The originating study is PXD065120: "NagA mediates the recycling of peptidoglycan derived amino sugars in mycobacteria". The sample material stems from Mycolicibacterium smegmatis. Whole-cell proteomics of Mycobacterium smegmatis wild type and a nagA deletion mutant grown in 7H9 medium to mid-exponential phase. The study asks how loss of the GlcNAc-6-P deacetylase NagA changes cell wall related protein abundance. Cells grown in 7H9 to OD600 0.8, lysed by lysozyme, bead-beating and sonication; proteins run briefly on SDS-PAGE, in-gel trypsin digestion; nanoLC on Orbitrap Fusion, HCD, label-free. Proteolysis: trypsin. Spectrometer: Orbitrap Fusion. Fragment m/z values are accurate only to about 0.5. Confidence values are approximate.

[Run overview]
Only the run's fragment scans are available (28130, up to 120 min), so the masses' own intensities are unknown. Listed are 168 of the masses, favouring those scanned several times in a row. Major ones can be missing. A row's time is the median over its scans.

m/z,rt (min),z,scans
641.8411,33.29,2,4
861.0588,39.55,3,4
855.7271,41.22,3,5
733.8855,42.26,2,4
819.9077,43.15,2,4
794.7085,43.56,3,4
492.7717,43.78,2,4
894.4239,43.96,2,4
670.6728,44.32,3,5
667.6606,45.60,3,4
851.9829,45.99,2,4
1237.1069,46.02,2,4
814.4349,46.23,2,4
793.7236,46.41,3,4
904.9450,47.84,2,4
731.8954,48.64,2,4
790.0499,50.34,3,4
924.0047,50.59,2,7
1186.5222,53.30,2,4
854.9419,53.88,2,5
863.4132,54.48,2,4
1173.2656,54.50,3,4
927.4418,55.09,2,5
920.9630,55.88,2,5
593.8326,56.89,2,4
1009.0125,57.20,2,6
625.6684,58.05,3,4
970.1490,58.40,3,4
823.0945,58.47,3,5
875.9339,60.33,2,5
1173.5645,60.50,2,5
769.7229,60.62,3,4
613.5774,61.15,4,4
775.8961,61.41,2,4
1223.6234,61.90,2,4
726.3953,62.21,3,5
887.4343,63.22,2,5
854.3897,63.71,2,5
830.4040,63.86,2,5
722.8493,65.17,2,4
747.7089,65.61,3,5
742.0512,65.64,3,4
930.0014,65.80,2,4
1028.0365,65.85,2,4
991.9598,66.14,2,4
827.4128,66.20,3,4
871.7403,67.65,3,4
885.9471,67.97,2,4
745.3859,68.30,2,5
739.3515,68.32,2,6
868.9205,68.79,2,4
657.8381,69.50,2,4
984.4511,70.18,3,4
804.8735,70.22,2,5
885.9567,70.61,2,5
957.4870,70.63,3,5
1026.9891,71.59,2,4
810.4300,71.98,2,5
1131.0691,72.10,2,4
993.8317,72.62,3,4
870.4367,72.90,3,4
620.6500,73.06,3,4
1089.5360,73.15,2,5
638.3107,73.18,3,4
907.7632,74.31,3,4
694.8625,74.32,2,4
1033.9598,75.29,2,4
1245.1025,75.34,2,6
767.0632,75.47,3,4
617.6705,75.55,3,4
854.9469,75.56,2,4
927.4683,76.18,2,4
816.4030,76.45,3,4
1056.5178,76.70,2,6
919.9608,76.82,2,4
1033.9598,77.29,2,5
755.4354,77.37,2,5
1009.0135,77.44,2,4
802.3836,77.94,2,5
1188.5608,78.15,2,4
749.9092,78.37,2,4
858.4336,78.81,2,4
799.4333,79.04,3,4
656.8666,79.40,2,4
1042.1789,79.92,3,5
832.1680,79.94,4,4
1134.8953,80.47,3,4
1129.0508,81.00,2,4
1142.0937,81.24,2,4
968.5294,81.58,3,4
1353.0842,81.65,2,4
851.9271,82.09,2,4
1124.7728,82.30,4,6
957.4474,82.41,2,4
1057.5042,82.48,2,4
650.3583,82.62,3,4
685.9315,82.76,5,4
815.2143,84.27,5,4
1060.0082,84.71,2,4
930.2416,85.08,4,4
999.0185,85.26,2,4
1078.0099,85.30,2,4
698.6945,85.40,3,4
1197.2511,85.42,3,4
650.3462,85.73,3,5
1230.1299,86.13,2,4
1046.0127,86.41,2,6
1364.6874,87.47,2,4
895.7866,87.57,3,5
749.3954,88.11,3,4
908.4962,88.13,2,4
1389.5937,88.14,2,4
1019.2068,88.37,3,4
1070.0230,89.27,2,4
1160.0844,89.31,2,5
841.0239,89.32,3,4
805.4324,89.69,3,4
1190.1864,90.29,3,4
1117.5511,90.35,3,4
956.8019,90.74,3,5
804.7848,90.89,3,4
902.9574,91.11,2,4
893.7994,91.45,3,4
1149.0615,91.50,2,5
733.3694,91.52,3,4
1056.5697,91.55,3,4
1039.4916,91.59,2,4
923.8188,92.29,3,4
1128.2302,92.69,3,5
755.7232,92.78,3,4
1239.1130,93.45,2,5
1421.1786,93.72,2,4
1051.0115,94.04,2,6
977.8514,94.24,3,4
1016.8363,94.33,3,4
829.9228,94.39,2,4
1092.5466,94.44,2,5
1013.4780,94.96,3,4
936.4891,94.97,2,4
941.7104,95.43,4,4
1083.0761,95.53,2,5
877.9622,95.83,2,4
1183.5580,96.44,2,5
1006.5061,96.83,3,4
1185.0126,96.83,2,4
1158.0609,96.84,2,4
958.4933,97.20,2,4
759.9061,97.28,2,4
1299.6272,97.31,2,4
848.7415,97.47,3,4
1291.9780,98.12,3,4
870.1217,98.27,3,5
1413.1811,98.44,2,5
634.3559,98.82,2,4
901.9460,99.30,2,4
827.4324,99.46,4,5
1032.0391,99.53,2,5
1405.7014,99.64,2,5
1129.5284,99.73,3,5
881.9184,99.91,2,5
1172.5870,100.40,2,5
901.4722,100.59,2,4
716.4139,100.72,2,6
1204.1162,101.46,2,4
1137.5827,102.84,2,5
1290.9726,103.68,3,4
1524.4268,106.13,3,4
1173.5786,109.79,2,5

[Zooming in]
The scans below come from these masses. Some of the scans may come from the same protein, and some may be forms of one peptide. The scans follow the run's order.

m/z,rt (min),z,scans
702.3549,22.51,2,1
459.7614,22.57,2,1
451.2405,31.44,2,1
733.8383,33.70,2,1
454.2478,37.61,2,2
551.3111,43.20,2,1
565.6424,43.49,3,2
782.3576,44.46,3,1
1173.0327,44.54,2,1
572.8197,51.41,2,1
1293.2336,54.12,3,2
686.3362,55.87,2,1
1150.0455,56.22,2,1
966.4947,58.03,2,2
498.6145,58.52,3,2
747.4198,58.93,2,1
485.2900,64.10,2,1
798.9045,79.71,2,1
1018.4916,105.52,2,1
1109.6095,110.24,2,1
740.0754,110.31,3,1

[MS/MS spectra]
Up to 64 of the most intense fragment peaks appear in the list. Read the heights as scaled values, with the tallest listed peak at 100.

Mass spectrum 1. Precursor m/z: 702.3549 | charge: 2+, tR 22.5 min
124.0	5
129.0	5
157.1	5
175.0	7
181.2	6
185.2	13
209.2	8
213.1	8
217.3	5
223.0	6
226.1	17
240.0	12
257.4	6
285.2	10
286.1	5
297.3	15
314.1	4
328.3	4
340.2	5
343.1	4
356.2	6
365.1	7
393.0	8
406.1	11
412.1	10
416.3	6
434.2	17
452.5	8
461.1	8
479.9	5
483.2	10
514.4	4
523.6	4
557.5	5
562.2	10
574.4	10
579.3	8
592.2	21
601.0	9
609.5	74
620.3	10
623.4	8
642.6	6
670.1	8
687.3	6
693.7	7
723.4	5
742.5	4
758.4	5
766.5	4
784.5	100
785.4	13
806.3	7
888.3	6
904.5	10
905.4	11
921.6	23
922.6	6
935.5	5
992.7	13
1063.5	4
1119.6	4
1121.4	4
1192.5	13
Proposed peptides:
#1 ADPQAHPLGTPSGR (very strong, 99%)
Source protein: Biotin sulfoxide reductase bisC (Molybdopterin oxidoreductase) (bisC, I7G9A9)
Ions assigned: 784.5: y8, 609.5: y12^2+, 921.6: y9, 992.7: y10, 785.4: y8 M+1, 904.5: y9-NH3, 483.2: b5, 620.3: b6, 412.1: b4, 574.4: y6, 393.0: y8^2+, 922.6: y9 M+1, 416.3: y4, 687.3: y7, 157.1: y1-H2O, 766.5: y8-H2O

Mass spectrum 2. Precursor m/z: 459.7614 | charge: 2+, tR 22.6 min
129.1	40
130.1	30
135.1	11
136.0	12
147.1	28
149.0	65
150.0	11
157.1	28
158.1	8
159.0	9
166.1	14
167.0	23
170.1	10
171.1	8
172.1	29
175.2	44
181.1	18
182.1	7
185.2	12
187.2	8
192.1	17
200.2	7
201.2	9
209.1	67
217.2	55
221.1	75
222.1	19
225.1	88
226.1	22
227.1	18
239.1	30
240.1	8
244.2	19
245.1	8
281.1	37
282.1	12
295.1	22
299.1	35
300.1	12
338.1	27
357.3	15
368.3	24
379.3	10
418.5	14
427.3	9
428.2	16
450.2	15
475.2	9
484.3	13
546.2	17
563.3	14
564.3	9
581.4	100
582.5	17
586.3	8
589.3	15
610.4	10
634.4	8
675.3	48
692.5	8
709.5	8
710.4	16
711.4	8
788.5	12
Proposed peptides:
#1 AHEPPVIR (very strong, 98%)
Source protein: Biotin sulfoxide reductase bisC (Molybdopterin oxidoreductase) (bisC, I7G9A9)
Ions assigned: 581.4: y5, 209.1: b2, 175.2: y1, 157.1: y1-H2O, 338.1: b3, 181.1: a2, 582.5: y5 M+1, 710.4: y6, 484.3: y4, 711.4: y6 M+1, 692.5: y6-H2O

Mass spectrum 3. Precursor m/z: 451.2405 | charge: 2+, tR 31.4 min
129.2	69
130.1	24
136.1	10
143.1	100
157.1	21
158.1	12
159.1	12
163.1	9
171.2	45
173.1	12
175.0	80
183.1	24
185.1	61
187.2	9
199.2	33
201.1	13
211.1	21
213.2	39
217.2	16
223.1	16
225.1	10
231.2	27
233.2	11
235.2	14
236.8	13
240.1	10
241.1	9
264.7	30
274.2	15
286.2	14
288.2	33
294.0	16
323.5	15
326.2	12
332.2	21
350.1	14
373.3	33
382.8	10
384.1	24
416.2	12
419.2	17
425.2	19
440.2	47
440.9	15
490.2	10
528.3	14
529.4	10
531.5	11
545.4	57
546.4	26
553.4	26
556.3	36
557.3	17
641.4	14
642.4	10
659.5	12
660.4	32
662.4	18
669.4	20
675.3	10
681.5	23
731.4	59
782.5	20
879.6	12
Proposed peptides:
#1 GLADGDVVR (very strong, 99%)
Source protein: Biotin sulfoxide reductase bisC (Molybdopterin oxidoreductase) (bisC, I7G9A9)
Ions assigned: 143.1: a2, 175.0: y1, 731.4: y7, 545.4: y5, 171.2: b2, 373.3: y3, 660.4: y6, 546.4: y5 M+1, 274.2: y2, 528.3: y5-NH3

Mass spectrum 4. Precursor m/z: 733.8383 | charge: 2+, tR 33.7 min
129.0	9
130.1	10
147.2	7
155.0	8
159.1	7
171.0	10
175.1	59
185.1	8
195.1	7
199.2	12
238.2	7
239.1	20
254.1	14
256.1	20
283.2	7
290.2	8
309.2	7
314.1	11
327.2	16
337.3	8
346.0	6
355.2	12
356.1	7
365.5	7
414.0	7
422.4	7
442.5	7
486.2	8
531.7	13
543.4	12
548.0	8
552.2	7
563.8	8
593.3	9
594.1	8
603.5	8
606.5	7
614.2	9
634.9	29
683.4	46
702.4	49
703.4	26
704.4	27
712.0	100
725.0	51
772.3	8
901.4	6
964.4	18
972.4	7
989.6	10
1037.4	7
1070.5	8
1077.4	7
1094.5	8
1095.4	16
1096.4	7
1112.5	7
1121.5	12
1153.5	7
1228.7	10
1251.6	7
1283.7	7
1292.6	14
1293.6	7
Proposed peptides:
#1 TPGVMGSDEFRDR (very strong, 99%)
Source protein: Probable cytosol aminopeptidase (pepA, A0R069)
Ions assigned: 175.1: y1, 725.0: p-H2O^2+, 683.4: y12^2+, 634.9: y11^2+, 704.4: y5-H2O, 239.1: b3-NH3, 256.1: b3, 964.4: y8-NH3, 1095.4: y9-NH3, 327.2: a4, 1292.6: b12, 355.2: b4, 543.4: b6, 199.2: b2, 171.0: a2, 593.3: y4, 337.3: b4-H2O, 1094.5: y9-H2O, 290.2: y2, 486.2: b5, 1293.6: b12 M+1, 1251.6: y11-NH3, 1112.5: y9, 606.5: y10^2+, 238.2: b3-H2O, 1096.4: y9-NH3 M+1

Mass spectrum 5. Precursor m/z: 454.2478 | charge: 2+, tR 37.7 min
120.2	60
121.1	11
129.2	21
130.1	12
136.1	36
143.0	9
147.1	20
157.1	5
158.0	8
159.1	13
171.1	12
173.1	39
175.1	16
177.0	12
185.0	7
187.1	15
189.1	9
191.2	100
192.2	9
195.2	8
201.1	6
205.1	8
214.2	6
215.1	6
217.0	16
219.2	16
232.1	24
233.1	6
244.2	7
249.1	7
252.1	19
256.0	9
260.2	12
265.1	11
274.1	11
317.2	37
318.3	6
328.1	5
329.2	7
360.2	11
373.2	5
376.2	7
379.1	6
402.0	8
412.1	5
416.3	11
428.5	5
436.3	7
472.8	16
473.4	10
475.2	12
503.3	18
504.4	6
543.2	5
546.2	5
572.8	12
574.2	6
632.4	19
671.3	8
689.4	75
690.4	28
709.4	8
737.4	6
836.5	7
Proposed peptides:
#1 AFGESVGLK (very strong, 99%)
Source protein: Probable cytosol aminopeptidase (pepA, A0R069)
Ions assigned: 191.2: a2, 689.4: y7, 120.2: immonium F, 317.2: y3, 690.4: y7 M+1, 129.2: y1-H2O, 147.1: y1, 632.4: y6, 252.1: y5^2+, 503.3: y5, 219.2: b2, 260.2: y2, 416.3: y4, 836.5: y8, 504.4: y5 M+1, 201.1: b2-H2O

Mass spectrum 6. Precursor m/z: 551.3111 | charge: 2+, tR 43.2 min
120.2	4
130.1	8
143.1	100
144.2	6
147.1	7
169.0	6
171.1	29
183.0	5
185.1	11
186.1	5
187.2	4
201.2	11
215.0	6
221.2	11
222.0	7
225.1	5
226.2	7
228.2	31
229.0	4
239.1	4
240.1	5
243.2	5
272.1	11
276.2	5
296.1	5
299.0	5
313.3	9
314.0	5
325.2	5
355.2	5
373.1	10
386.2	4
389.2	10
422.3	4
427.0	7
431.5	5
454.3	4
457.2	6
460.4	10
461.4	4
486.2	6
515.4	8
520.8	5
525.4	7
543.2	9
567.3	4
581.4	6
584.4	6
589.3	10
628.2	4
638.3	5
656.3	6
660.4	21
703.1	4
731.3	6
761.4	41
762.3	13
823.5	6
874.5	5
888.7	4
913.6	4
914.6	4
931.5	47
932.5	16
Proposed peptides:
#1 AVGLTAEALEK (very strong, 99%)
Source protein: Integral membrane protein (MSMEI_6600, I7GG50)
Ions assigned: 143.1: a2, 931.5: y9, 761.4: y7, 228.2: b3, 171.1: b2, 660.4: y6, 932.5: y9 M+1, 762.3: y7 M+1, 389.2: y3, 460.4: y4, 589.3: y5, 313.3: a4, 130.1: y1-NH3, 147.1: y1, 276.2: y2, 874.5: y8, 461.4: y4 M+1, 913.6: y9-H2O

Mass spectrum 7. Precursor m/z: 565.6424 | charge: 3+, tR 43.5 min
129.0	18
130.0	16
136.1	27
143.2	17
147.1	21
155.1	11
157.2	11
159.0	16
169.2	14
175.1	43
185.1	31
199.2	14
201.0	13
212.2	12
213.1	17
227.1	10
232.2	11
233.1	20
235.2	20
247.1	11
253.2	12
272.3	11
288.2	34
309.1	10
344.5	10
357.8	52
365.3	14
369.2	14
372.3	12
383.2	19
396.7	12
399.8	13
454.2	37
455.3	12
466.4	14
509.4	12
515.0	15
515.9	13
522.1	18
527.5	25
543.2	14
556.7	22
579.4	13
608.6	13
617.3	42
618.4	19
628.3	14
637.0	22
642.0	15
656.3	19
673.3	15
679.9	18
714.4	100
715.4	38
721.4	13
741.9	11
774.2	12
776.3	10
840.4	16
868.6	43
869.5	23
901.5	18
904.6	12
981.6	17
Proposed peptides:
#1 VILSHGGGFLPYAAHR (very strong, 99%)
Source protein: Amidohydrolase 2 (MSMEG_4043, A0QZJ1)
Ions assigned: 714.4: y6, 357.8: y6^2+, 868.6: b9, 175.1: y1, 617.3: y5, 715.4: y6 M+1, 454.2: y4, 185.1: a2, 136.1: immonium Y, 869.5: b9 M+1, 383.2: y3, 618.4: y5 M+1, 213.1: b2, 981.6: b10, 642.0: y12^2+, 721.4: b8, 455.3: y4 M+1, 741.9: y14^2+

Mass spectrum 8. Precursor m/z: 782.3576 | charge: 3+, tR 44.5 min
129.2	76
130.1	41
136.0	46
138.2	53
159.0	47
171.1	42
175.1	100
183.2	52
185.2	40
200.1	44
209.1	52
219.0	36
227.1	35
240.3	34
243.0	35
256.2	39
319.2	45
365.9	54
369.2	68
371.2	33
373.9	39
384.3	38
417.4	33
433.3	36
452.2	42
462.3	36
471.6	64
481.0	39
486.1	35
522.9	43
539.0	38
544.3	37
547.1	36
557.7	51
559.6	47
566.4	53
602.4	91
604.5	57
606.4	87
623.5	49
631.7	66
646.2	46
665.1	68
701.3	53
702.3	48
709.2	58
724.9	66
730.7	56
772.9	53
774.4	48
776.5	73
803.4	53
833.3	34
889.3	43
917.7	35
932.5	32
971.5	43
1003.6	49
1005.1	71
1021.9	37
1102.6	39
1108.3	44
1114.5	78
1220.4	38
Proposed peptides:
#1 GGQYPPEQGGYPPQDQGGYPPR (strong, 90%)
Source protein: FHA domain protein (MSMEG_0035, A0QNG7)
Ions assigned: 175.1: y1, 606.4: y11^2+, 1114.5: y10, 776.5: p-H2O^3+, 369.2: y3, 665.1: b13^2+, 774.4: y7, 646.2: y6, 136.0: immonium Y, 889.3: y8, 971.5: b10, 243.0: b3

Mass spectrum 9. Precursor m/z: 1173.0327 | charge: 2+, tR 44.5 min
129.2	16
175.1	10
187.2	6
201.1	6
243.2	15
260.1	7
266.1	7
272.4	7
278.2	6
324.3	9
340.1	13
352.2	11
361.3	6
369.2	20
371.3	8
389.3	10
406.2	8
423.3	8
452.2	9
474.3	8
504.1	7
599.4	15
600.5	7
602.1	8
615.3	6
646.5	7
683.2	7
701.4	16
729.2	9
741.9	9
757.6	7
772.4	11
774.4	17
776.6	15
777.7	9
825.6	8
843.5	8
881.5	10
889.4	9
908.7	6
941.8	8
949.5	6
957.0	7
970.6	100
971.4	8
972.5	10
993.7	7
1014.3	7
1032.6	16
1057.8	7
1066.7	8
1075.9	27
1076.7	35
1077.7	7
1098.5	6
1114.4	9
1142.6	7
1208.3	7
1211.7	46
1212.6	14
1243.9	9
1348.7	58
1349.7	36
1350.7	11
Same neutral mass as scan 8, in a different charge state and at about the same time. Recurring here: scan 8's b3, b10, y1, y3, y6, y7 and y8.
Proposed peptides:
#1 GGQYPPEQGGYPPQDQGGYPPR (very strong, 99%)
Source protein: FHA domain protein (MSMEG_0035, A0QNG7)
Ions assigned: 970.6: y18^2+, 1211.7: y11, 369.2: y3, 774.4: y7, 701.4: a7, 243.2: b3, 1212.6: y11 M+1, 352.2: y3-NH3, 175.1: y1, 389.3: b4-NH3, 729.2: b7, 889.4: y8, 971.4: b10, 406.2: b4, 646.5: y6

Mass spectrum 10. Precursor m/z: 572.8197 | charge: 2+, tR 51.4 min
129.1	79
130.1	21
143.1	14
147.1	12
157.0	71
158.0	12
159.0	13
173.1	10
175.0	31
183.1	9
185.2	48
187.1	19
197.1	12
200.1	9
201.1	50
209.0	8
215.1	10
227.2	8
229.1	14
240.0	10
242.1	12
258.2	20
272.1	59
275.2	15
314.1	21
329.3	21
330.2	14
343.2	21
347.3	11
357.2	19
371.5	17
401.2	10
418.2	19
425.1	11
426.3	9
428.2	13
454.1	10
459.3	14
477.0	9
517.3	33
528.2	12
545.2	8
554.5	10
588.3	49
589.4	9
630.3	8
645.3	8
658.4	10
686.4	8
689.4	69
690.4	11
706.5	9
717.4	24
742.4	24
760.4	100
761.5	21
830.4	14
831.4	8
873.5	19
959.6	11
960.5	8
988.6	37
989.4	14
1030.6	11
Proposed peptides:
#1 GVDIATAVATAR (very strong, 99%)
Source protein: Probable cytosol aminopeptidase (pepA, A0R069)
Ions assigned: 760.4: y8, 129.1: a2, 157.0: b2, 689.4: y7, 272.1: b3, 588.3: y6, 988.6: y10, 517.3: y5, 175.0: y1, 742.4: y8-H2O, 761.5: y8 M+1, 873.5: y9, 357.2: a4, 418.2: y4, 989.4: y10 M+1, 229.1: y2-NH3, 428.2: a5 or y9-H2O^2+, 347.3: y3, 690.4: y7 M+1, 401.2: y4-NH3, 589.4: y6 M+1

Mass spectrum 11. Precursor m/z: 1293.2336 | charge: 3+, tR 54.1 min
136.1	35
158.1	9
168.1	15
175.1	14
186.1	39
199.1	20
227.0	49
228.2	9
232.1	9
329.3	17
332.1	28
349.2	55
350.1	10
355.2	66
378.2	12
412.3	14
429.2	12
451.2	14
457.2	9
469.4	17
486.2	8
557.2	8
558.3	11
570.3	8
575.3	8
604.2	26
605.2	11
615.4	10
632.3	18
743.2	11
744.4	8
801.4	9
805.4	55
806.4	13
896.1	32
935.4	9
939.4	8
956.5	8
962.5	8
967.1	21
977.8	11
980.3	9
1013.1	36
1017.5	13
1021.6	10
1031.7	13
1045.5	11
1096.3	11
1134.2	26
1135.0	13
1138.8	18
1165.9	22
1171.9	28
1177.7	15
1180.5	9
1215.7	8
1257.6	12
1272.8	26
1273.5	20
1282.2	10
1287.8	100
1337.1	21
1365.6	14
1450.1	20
Proposed peptides:
#1 QGYPEQGGYPEQGGYGGQAYGRPDYGQPDYGQQPGR (very strong, 99%)
Source protein: FHA domain protein (MSMEG_0035, A0QNG7)
Ions assigned: 349.2: b3, 805.4: y7, 186.1: b2, 1013.1: y18^2+, 136.1: immonium Y, 896.1: y16^2+, 332.1: b3-NH3, 1272.8: y24^2+, 1134.2: y21^2+, 1337.1: y25^2+, 967.1: y27^3+, 1450.1: y27^2+, 329.3: y3, 168.1: b2-H2O, 175.1: y1, 1365.6: y12, 806.4: y7 M+1, 1017.5: y9, 429.2: b4-NH3, 558.3: b5-NH3, 350.1: b3 M+1, 232.1: y2, 158.1: a2 or y1-NH3, 457.2: y4, 980.3: b9, 1215.7: y22^2+, 575.3: b5, 962.5: b9-H2O, 557.2: b5-H2O

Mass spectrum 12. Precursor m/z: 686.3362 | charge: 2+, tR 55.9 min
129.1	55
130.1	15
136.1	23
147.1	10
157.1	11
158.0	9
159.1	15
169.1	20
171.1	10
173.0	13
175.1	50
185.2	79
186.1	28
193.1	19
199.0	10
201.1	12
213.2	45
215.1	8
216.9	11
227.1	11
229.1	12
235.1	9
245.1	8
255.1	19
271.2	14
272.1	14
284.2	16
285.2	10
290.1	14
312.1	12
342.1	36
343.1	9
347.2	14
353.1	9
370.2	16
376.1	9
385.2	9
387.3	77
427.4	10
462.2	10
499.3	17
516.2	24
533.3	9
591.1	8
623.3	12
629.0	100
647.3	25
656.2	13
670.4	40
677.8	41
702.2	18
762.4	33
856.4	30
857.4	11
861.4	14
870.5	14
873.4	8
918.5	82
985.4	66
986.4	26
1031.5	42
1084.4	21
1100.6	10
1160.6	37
Proposed peptides:
#1 DRDEWPADVIR (very strong, 99%)
Source protein: Probable cytosol aminopeptidase (pepA, A0R069)
Ions assigned: 629.0: y10^2+, 387.3: y3, 985.4: y8 or b8, 175.1: y1, 677.8: p-H2O^2+, 670.4: y6, 856.4: y7, 516.2: b4, 1084.4: b9, 255.1: b2-NH3, 702.2: b5, 499.3: b4-NH3, 370.2: y3-NH3 or b3-NH3, 159.1: immonium W, 870.5: b7, 272.1: b2, 271.2: y2-NH3, 857.4: y7 M+1, 157.1: y1-H2O, 1100.6: y9

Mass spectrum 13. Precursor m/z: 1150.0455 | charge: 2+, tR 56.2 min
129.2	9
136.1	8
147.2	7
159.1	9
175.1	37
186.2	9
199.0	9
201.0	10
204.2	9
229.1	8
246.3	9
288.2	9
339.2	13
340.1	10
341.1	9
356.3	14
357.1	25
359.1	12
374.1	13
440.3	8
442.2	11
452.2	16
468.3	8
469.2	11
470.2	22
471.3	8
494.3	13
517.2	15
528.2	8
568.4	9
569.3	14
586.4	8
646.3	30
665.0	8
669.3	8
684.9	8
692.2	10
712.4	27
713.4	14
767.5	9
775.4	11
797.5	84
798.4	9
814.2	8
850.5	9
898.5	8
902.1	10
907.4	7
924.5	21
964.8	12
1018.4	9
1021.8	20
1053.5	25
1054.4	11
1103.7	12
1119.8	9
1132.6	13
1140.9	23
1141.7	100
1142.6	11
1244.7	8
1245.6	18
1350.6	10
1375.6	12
Proposed peptides:
#1 QEVYADSRPLTDYDETGALR (very strong, 99%)
Source protein: Integral membrane protein (MSMEI_6600, I7GG50)
Ions assigned: 797.5: y14^2+, 175.1: y1, 646.3: y6, 357.1: b3, 1140.9: p-H2O^2+, 924.5: y8, 517.2: y5, 1375.6: b12, 359.1: y3, 775.4: b7-H2O, 1350.6: y12, 288.2: y2, 1018.4: a9, 136.1: immonium Y, 907.4: y8-NH3

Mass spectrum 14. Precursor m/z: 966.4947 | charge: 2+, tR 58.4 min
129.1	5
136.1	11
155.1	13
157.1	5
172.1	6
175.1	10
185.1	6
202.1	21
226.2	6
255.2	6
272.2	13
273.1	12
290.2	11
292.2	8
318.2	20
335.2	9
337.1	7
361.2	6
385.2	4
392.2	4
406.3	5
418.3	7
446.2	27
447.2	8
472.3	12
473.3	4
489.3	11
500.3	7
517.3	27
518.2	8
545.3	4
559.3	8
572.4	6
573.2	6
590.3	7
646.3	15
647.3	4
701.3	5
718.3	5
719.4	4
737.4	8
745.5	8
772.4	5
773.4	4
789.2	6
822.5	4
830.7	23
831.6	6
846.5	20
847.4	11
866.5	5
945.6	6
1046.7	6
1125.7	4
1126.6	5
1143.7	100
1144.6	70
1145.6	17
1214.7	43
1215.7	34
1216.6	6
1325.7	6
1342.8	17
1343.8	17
Proposed peptides:
#1 SNAPGYQAPTVTVSSSLPR (very strong, 99%)
Source protein: Probable cytosol aminopeptidase (pepA, A0R069)
Ions assigned: 1143.7: y11, 1144.6: y11 M+1, 1214.7: y12, 1215.7: y12 M+1, 830.7: y16^2+, 202.1: b2, 846.5: y8, 1342.8: y13, 1343.8: y13 M+1, 646.3: y6, 272.2: y2, 273.1: b3, 472.3: y4, 136.1: immonium Y, 847.4: y8 M+1, 175.1: y1, 745.5: y7, 559.3: y5, 590.3: b6, 945.6: y9, 573.2: b6-NH3, 1325.7: y13-NH3, 185.1: b2-NH3, 789.2: b8, 1046.7: y10, 718.3: b7, 1126.6: y11-NH3, 701.3: b7-NH3, 772.4: b8-NH3, 157.1: y1-H2O, 1125.7: y11-H2O, 385.2: y3, 647.3: y6 M+1

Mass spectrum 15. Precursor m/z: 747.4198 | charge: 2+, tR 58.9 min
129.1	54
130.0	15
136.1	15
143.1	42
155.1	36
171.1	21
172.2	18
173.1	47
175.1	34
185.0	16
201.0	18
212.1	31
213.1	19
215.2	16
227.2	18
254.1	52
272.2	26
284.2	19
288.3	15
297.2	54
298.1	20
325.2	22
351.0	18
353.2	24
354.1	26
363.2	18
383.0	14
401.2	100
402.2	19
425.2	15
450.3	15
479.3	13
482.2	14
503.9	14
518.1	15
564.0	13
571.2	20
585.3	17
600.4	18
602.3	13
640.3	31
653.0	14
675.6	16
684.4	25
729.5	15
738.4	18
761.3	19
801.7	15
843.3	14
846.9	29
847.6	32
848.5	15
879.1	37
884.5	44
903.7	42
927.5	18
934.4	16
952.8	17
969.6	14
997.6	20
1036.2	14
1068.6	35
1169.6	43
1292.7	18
Proposed peptides:
#1 GPGLTAITVLAHDTK (very strong, 99%)
Source protein: Probable cytosol aminopeptidase (pepA, A0R069)
Ions assigned: 129.1: y1-H2O, 297.2: a4, 884.5: y8, 1169.6: y11, 155.1: b2, 1068.6: y10, 212.1: b3, 684.4: y6, 325.2: b4, 571.2: y5, 997.6: y9, 363.2: y3, 738.4: p-H2O^2+, 585.3: y11^2+, 479.3: b6-H2O

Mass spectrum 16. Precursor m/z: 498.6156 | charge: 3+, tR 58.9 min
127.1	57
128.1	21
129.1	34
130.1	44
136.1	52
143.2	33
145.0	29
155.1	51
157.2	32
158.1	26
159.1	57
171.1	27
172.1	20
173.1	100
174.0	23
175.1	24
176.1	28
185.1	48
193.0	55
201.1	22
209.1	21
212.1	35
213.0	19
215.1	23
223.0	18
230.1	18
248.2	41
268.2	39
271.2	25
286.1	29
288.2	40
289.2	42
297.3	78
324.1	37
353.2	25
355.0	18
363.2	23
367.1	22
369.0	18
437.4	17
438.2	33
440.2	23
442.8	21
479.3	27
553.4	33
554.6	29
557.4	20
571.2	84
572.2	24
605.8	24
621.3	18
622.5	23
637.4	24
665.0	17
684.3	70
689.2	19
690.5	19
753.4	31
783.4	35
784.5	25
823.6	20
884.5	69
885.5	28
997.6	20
Same neutral mass as scan 15, in a different charge state and at about the same time. Recurring here: scan 15's b2, b3, y3, y5, y6, y8 and y9.
Proposed peptides:
#1 GPGLTAITVLAHDTK (very strong, 99%)
Source protein: Probable cytosol aminopeptidase (pepA, A0R069)
Ions assigned: 571.2: y5, 684.3: y6, 884.5: y8, 127.1: a2, 155.1: b2, 248.2: y2, 783.4: y7, 212.1: b3, 129.1: y1-H2O, 286.1: y5^2+, 885.5: y8 M+1, 572.2: y5 M+1, 363.2: y3, 442.8: y8^2+, 557.4: b12-H2O^2+, 997.6: y9, 230.1: y2-H2O

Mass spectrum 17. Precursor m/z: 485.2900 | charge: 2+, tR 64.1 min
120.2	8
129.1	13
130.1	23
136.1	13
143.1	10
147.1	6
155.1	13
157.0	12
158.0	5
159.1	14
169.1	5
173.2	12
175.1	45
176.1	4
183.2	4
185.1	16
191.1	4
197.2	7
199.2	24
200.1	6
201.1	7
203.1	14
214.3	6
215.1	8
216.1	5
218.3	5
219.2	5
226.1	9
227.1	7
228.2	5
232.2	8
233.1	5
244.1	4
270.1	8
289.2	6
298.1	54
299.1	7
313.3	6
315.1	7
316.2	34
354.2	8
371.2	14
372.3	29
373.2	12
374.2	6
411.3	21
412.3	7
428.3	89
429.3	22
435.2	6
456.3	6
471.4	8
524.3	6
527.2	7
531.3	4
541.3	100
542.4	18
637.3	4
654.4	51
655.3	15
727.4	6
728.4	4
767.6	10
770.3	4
Proposed peptides:
#1 DSLLLGPVR (very strong, 99%)
Source protein: Integral membrane protein (MSMEI_6600, I7GG50)
Ions assigned: 541.3: y5, 428.3: y4, 298.1: b3-H2O, 654.4: y6, 175.1: y1 or a2, 316.2: b3, 429.3: b4, 411.3: b4-H2O or y4-NH3, 542.4: b5, 185.1: b2-H2O, 655.3: y6 M+1, 203.1: b2, 371.2: y3, 157.0: y1-H2O, 767.6: y7, 354.2: y3-NH3

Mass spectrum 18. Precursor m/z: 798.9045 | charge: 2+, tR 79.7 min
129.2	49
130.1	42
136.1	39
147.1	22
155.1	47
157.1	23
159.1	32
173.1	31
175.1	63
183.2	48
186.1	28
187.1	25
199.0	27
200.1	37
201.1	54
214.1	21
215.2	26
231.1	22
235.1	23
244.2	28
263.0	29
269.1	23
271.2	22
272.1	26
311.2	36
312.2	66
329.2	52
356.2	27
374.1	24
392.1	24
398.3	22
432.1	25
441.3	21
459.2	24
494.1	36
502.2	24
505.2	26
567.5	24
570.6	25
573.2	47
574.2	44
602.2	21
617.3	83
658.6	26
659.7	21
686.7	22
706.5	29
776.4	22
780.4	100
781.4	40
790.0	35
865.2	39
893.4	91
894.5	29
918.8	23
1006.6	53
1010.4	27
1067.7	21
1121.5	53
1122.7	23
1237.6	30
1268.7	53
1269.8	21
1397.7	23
Proposed peptides:
#1 QAEFDILYGQGISR (very strong, 99%)
Source protein: Protein RecA (recA, Q59560)
Ions assigned: 780.4: y7, 893.4: y8, 617.3: y6, 312.2: b3-NH3, 175.1: y1, 1121.5: y10, 1006.6: y9, 1268.7: y11, 329.2: b3, 573.2: b5-H2O, 781.4: y7 M+1, 136.1: immonium Y, 200.1: b2, 311.2: b3-H2O, 790.0: p-H2O^2+, 894.5: y8 M+1, 244.2: y2-H2O, 432.1: y4, 459.2: b4-NH3, 157.1: y1-H2O, 1397.7: y12, 1122.7: y10 M+1, 1269.8: y11 M+1

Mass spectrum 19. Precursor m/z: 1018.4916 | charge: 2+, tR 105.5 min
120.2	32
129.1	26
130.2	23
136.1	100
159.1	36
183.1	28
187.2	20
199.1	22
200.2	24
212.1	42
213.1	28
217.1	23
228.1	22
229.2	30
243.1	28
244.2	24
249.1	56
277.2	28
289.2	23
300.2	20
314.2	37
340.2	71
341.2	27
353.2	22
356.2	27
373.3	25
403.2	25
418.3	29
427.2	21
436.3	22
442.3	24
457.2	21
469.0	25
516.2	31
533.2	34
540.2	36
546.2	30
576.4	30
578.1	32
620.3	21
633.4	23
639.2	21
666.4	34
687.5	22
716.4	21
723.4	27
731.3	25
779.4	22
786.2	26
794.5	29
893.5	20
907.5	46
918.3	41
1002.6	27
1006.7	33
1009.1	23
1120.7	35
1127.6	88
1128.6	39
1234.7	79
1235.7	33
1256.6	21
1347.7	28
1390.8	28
Proposed peptides:
#1 YLGDPSFEPLWAELNER (very strong, 99%)
Source protein: Amidohydrolase 2 (MSMEG_4043, A0QZJ1)
Ions assigned: 1127.6: y9, 249.1: a2, 1128.6: y9 M+1, 159.1: immonium W, 1006.7: b9, 120.2: immonium F, 516.2: y8^2+, 546.2: b5, 418.3: y3, 794.5: y13^2+, 277.2: b2, 731.3: y6, 633.4: b6, 1256.6: y10

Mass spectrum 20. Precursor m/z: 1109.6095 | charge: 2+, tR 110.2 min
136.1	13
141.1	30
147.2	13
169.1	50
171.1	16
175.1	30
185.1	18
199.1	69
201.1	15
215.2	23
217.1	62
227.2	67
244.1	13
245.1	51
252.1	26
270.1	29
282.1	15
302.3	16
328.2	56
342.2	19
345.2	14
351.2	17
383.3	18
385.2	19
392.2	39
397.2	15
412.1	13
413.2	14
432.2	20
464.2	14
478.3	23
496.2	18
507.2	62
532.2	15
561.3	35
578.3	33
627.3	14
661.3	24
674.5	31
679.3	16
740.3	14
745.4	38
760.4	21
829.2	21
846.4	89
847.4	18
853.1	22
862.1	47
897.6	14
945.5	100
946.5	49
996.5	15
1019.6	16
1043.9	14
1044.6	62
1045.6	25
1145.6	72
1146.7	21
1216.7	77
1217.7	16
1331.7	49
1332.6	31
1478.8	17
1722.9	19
Proposed peptides:
#1 LLTPAPFFDATVVTAIESGLR (very strong, 99%)
Source protein: Probable cytosol aminopeptidase (pepA, A0R069)
Ions assigned: 945.5: y9, 846.4: y8, 1216.7: y12, 1145.6: y11, 199.1: a2, 227.2: b2, 1044.6: y10, 328.2: b3, 1331.7: y13, 946.5: y9 M+1, 862.1: y16^2+, 745.4: y7, 561.3: y5, 674.5: y6, 1332.6: y13 M+1, 175.1: y1, 270.1: y2-H2O, 1045.6: y10 M+1, 478.3: b5-H2O, 853.1: y16-H2O^2+, 1146.7: y11 M+1, 432.2: y4, 1722.9: y16, 496.2: b5, 847.4: y8 M+1, 1478.8: y14, 1217.7: y12 M+1, 996.5: y19^2+, 397.2: a4, 345.2: y3, 897.6: y17^2+, 740.3: b7 or y14^2+

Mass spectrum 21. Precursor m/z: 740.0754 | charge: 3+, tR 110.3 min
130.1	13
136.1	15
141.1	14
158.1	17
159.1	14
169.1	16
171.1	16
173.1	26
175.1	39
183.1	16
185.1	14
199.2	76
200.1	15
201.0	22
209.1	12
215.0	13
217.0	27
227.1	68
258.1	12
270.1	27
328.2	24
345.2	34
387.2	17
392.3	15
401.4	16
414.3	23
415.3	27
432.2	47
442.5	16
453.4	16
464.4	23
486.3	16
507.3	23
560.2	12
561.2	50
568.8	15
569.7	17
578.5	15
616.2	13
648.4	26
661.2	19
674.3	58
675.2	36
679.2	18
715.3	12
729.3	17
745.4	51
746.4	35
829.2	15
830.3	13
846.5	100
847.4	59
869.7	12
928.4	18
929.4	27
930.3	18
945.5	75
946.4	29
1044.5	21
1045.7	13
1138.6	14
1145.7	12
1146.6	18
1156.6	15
The same neutral mass as scan 20, in a different charge state and at about the same time. Shared peaks include that scan's y4, y5, y6, y7, y8, y9, y10 and y11.
Proposed peptides:
#1 LLTPAPFFDATVVTAIESGLR (very strong, 99%)
Source protein: Probable cytosol aminopeptidase (pepA, A0R069)
Ions assigned: 846.5: y8, 199.2: a2, 945.5: y9, 227.1: b2, 847.4: y8 M+1, 674.3: y6, 745.4: y7, 561.2: y5, 432.2: y4, 175.1: y1, 345.2: y3, 946.4: y9 M+1, 270.1: y2-H2O, 173.1: y3^2+, 328.2: b3, 1044.5: y10, 928.4: y9-NH3 or b18-H2O^2+, 1156.6: b11-H2O, 1045.7: y10 M+1, 1145.7: y11, 209.1: b2-H2O

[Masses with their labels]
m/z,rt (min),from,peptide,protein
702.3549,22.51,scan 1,ADPQAHPLGTPSGR,bisC
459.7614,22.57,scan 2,AHEPPVIR,bisC
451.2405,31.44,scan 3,GLADGDVVR,bisC
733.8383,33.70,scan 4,TPGVMGSDEFRDR,pepA
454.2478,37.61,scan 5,AFGESVGLK,pepA
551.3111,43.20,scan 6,AVGLTAEALEK,Integral membrane protein (I7GG50)
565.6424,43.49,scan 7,VILSHGGGFLPYAAHR,Amidohydrolase 2 (A0QZJ1)
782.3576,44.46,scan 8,GGQYPPEQGGYPPQDQGGYPPR,FHA domain protein (A0QNG7)
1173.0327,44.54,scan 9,GGQYPPEQGGYPPQDQGGYPPR,FHA domain protein (A0QNG7)
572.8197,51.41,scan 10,GVDIATAVATAR,pepA
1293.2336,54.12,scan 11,QGYPEQGGYPEQGGYGGQAYGRPDYGQPDYGQQPGR,FHA domain protein (A0QNG7)
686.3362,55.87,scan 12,DRDEWPADVIR,pepA
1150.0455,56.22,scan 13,QEVYADSRPLTDYDETGALR,Integral membrane protein (I7GG50)
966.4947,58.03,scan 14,SNAPGYQAPTVTVSSSLPR,pepA
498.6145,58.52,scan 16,GPGLTAITVLAHDTK,pepA
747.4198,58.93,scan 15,GPGLTAITVLAHDTK,pepA
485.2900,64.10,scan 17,DSLLLGPVR,Integral membrane protein (I7GG50)
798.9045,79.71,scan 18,QAEFDILYGQGISR,recA
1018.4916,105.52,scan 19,YLGDPSFEPLWAELNER,Amidohydrolase 2 (A0QZJ1)
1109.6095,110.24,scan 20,LLTPAPFFDATVVTAIESGLR,pepA
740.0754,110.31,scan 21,LLTPAPFFDATVVTAIESGLR,pepA

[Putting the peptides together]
- Scans 1, 2 and 3: 3 peptides of Biotin sulfoxide reductase bisC (Molybdopterin oxidoreductase) (bisC, I7G9A9). These scans cover residues 565-578, 660-668 and 753-760 of its 763 residues.
- Scans 4, 5, 10, 12, 14, 15, 16, 20 and 21: 7 peptides of Probable cytosol aminopeptidase (pepA, A0R069). These scans cover residues 4-22, 52-72, 104-114, 169-183, 193-204, 225-233 and 405-417 of its 519 residues.
- Scans 6, 13 and 17: 3 peptides of Integral membrane protein (MSMEI_6600, I7GG50). These scans cover residues 12-20, 164-174 and 217-236 of its 330 residues.
- Scans 7 and 19: 2 peptides of Amidohydrolase 2 (MSMEG_4043, A0QZJ1). These scans cover residues 133-149 and 200-215 of its 317 residues.
- Scans 8, 9 and 11: 2 peptides of FHA domain protein (MSMEG_0035, A0QNG7). These scans cover residues 186-207 and 309-344 of its 487 residues.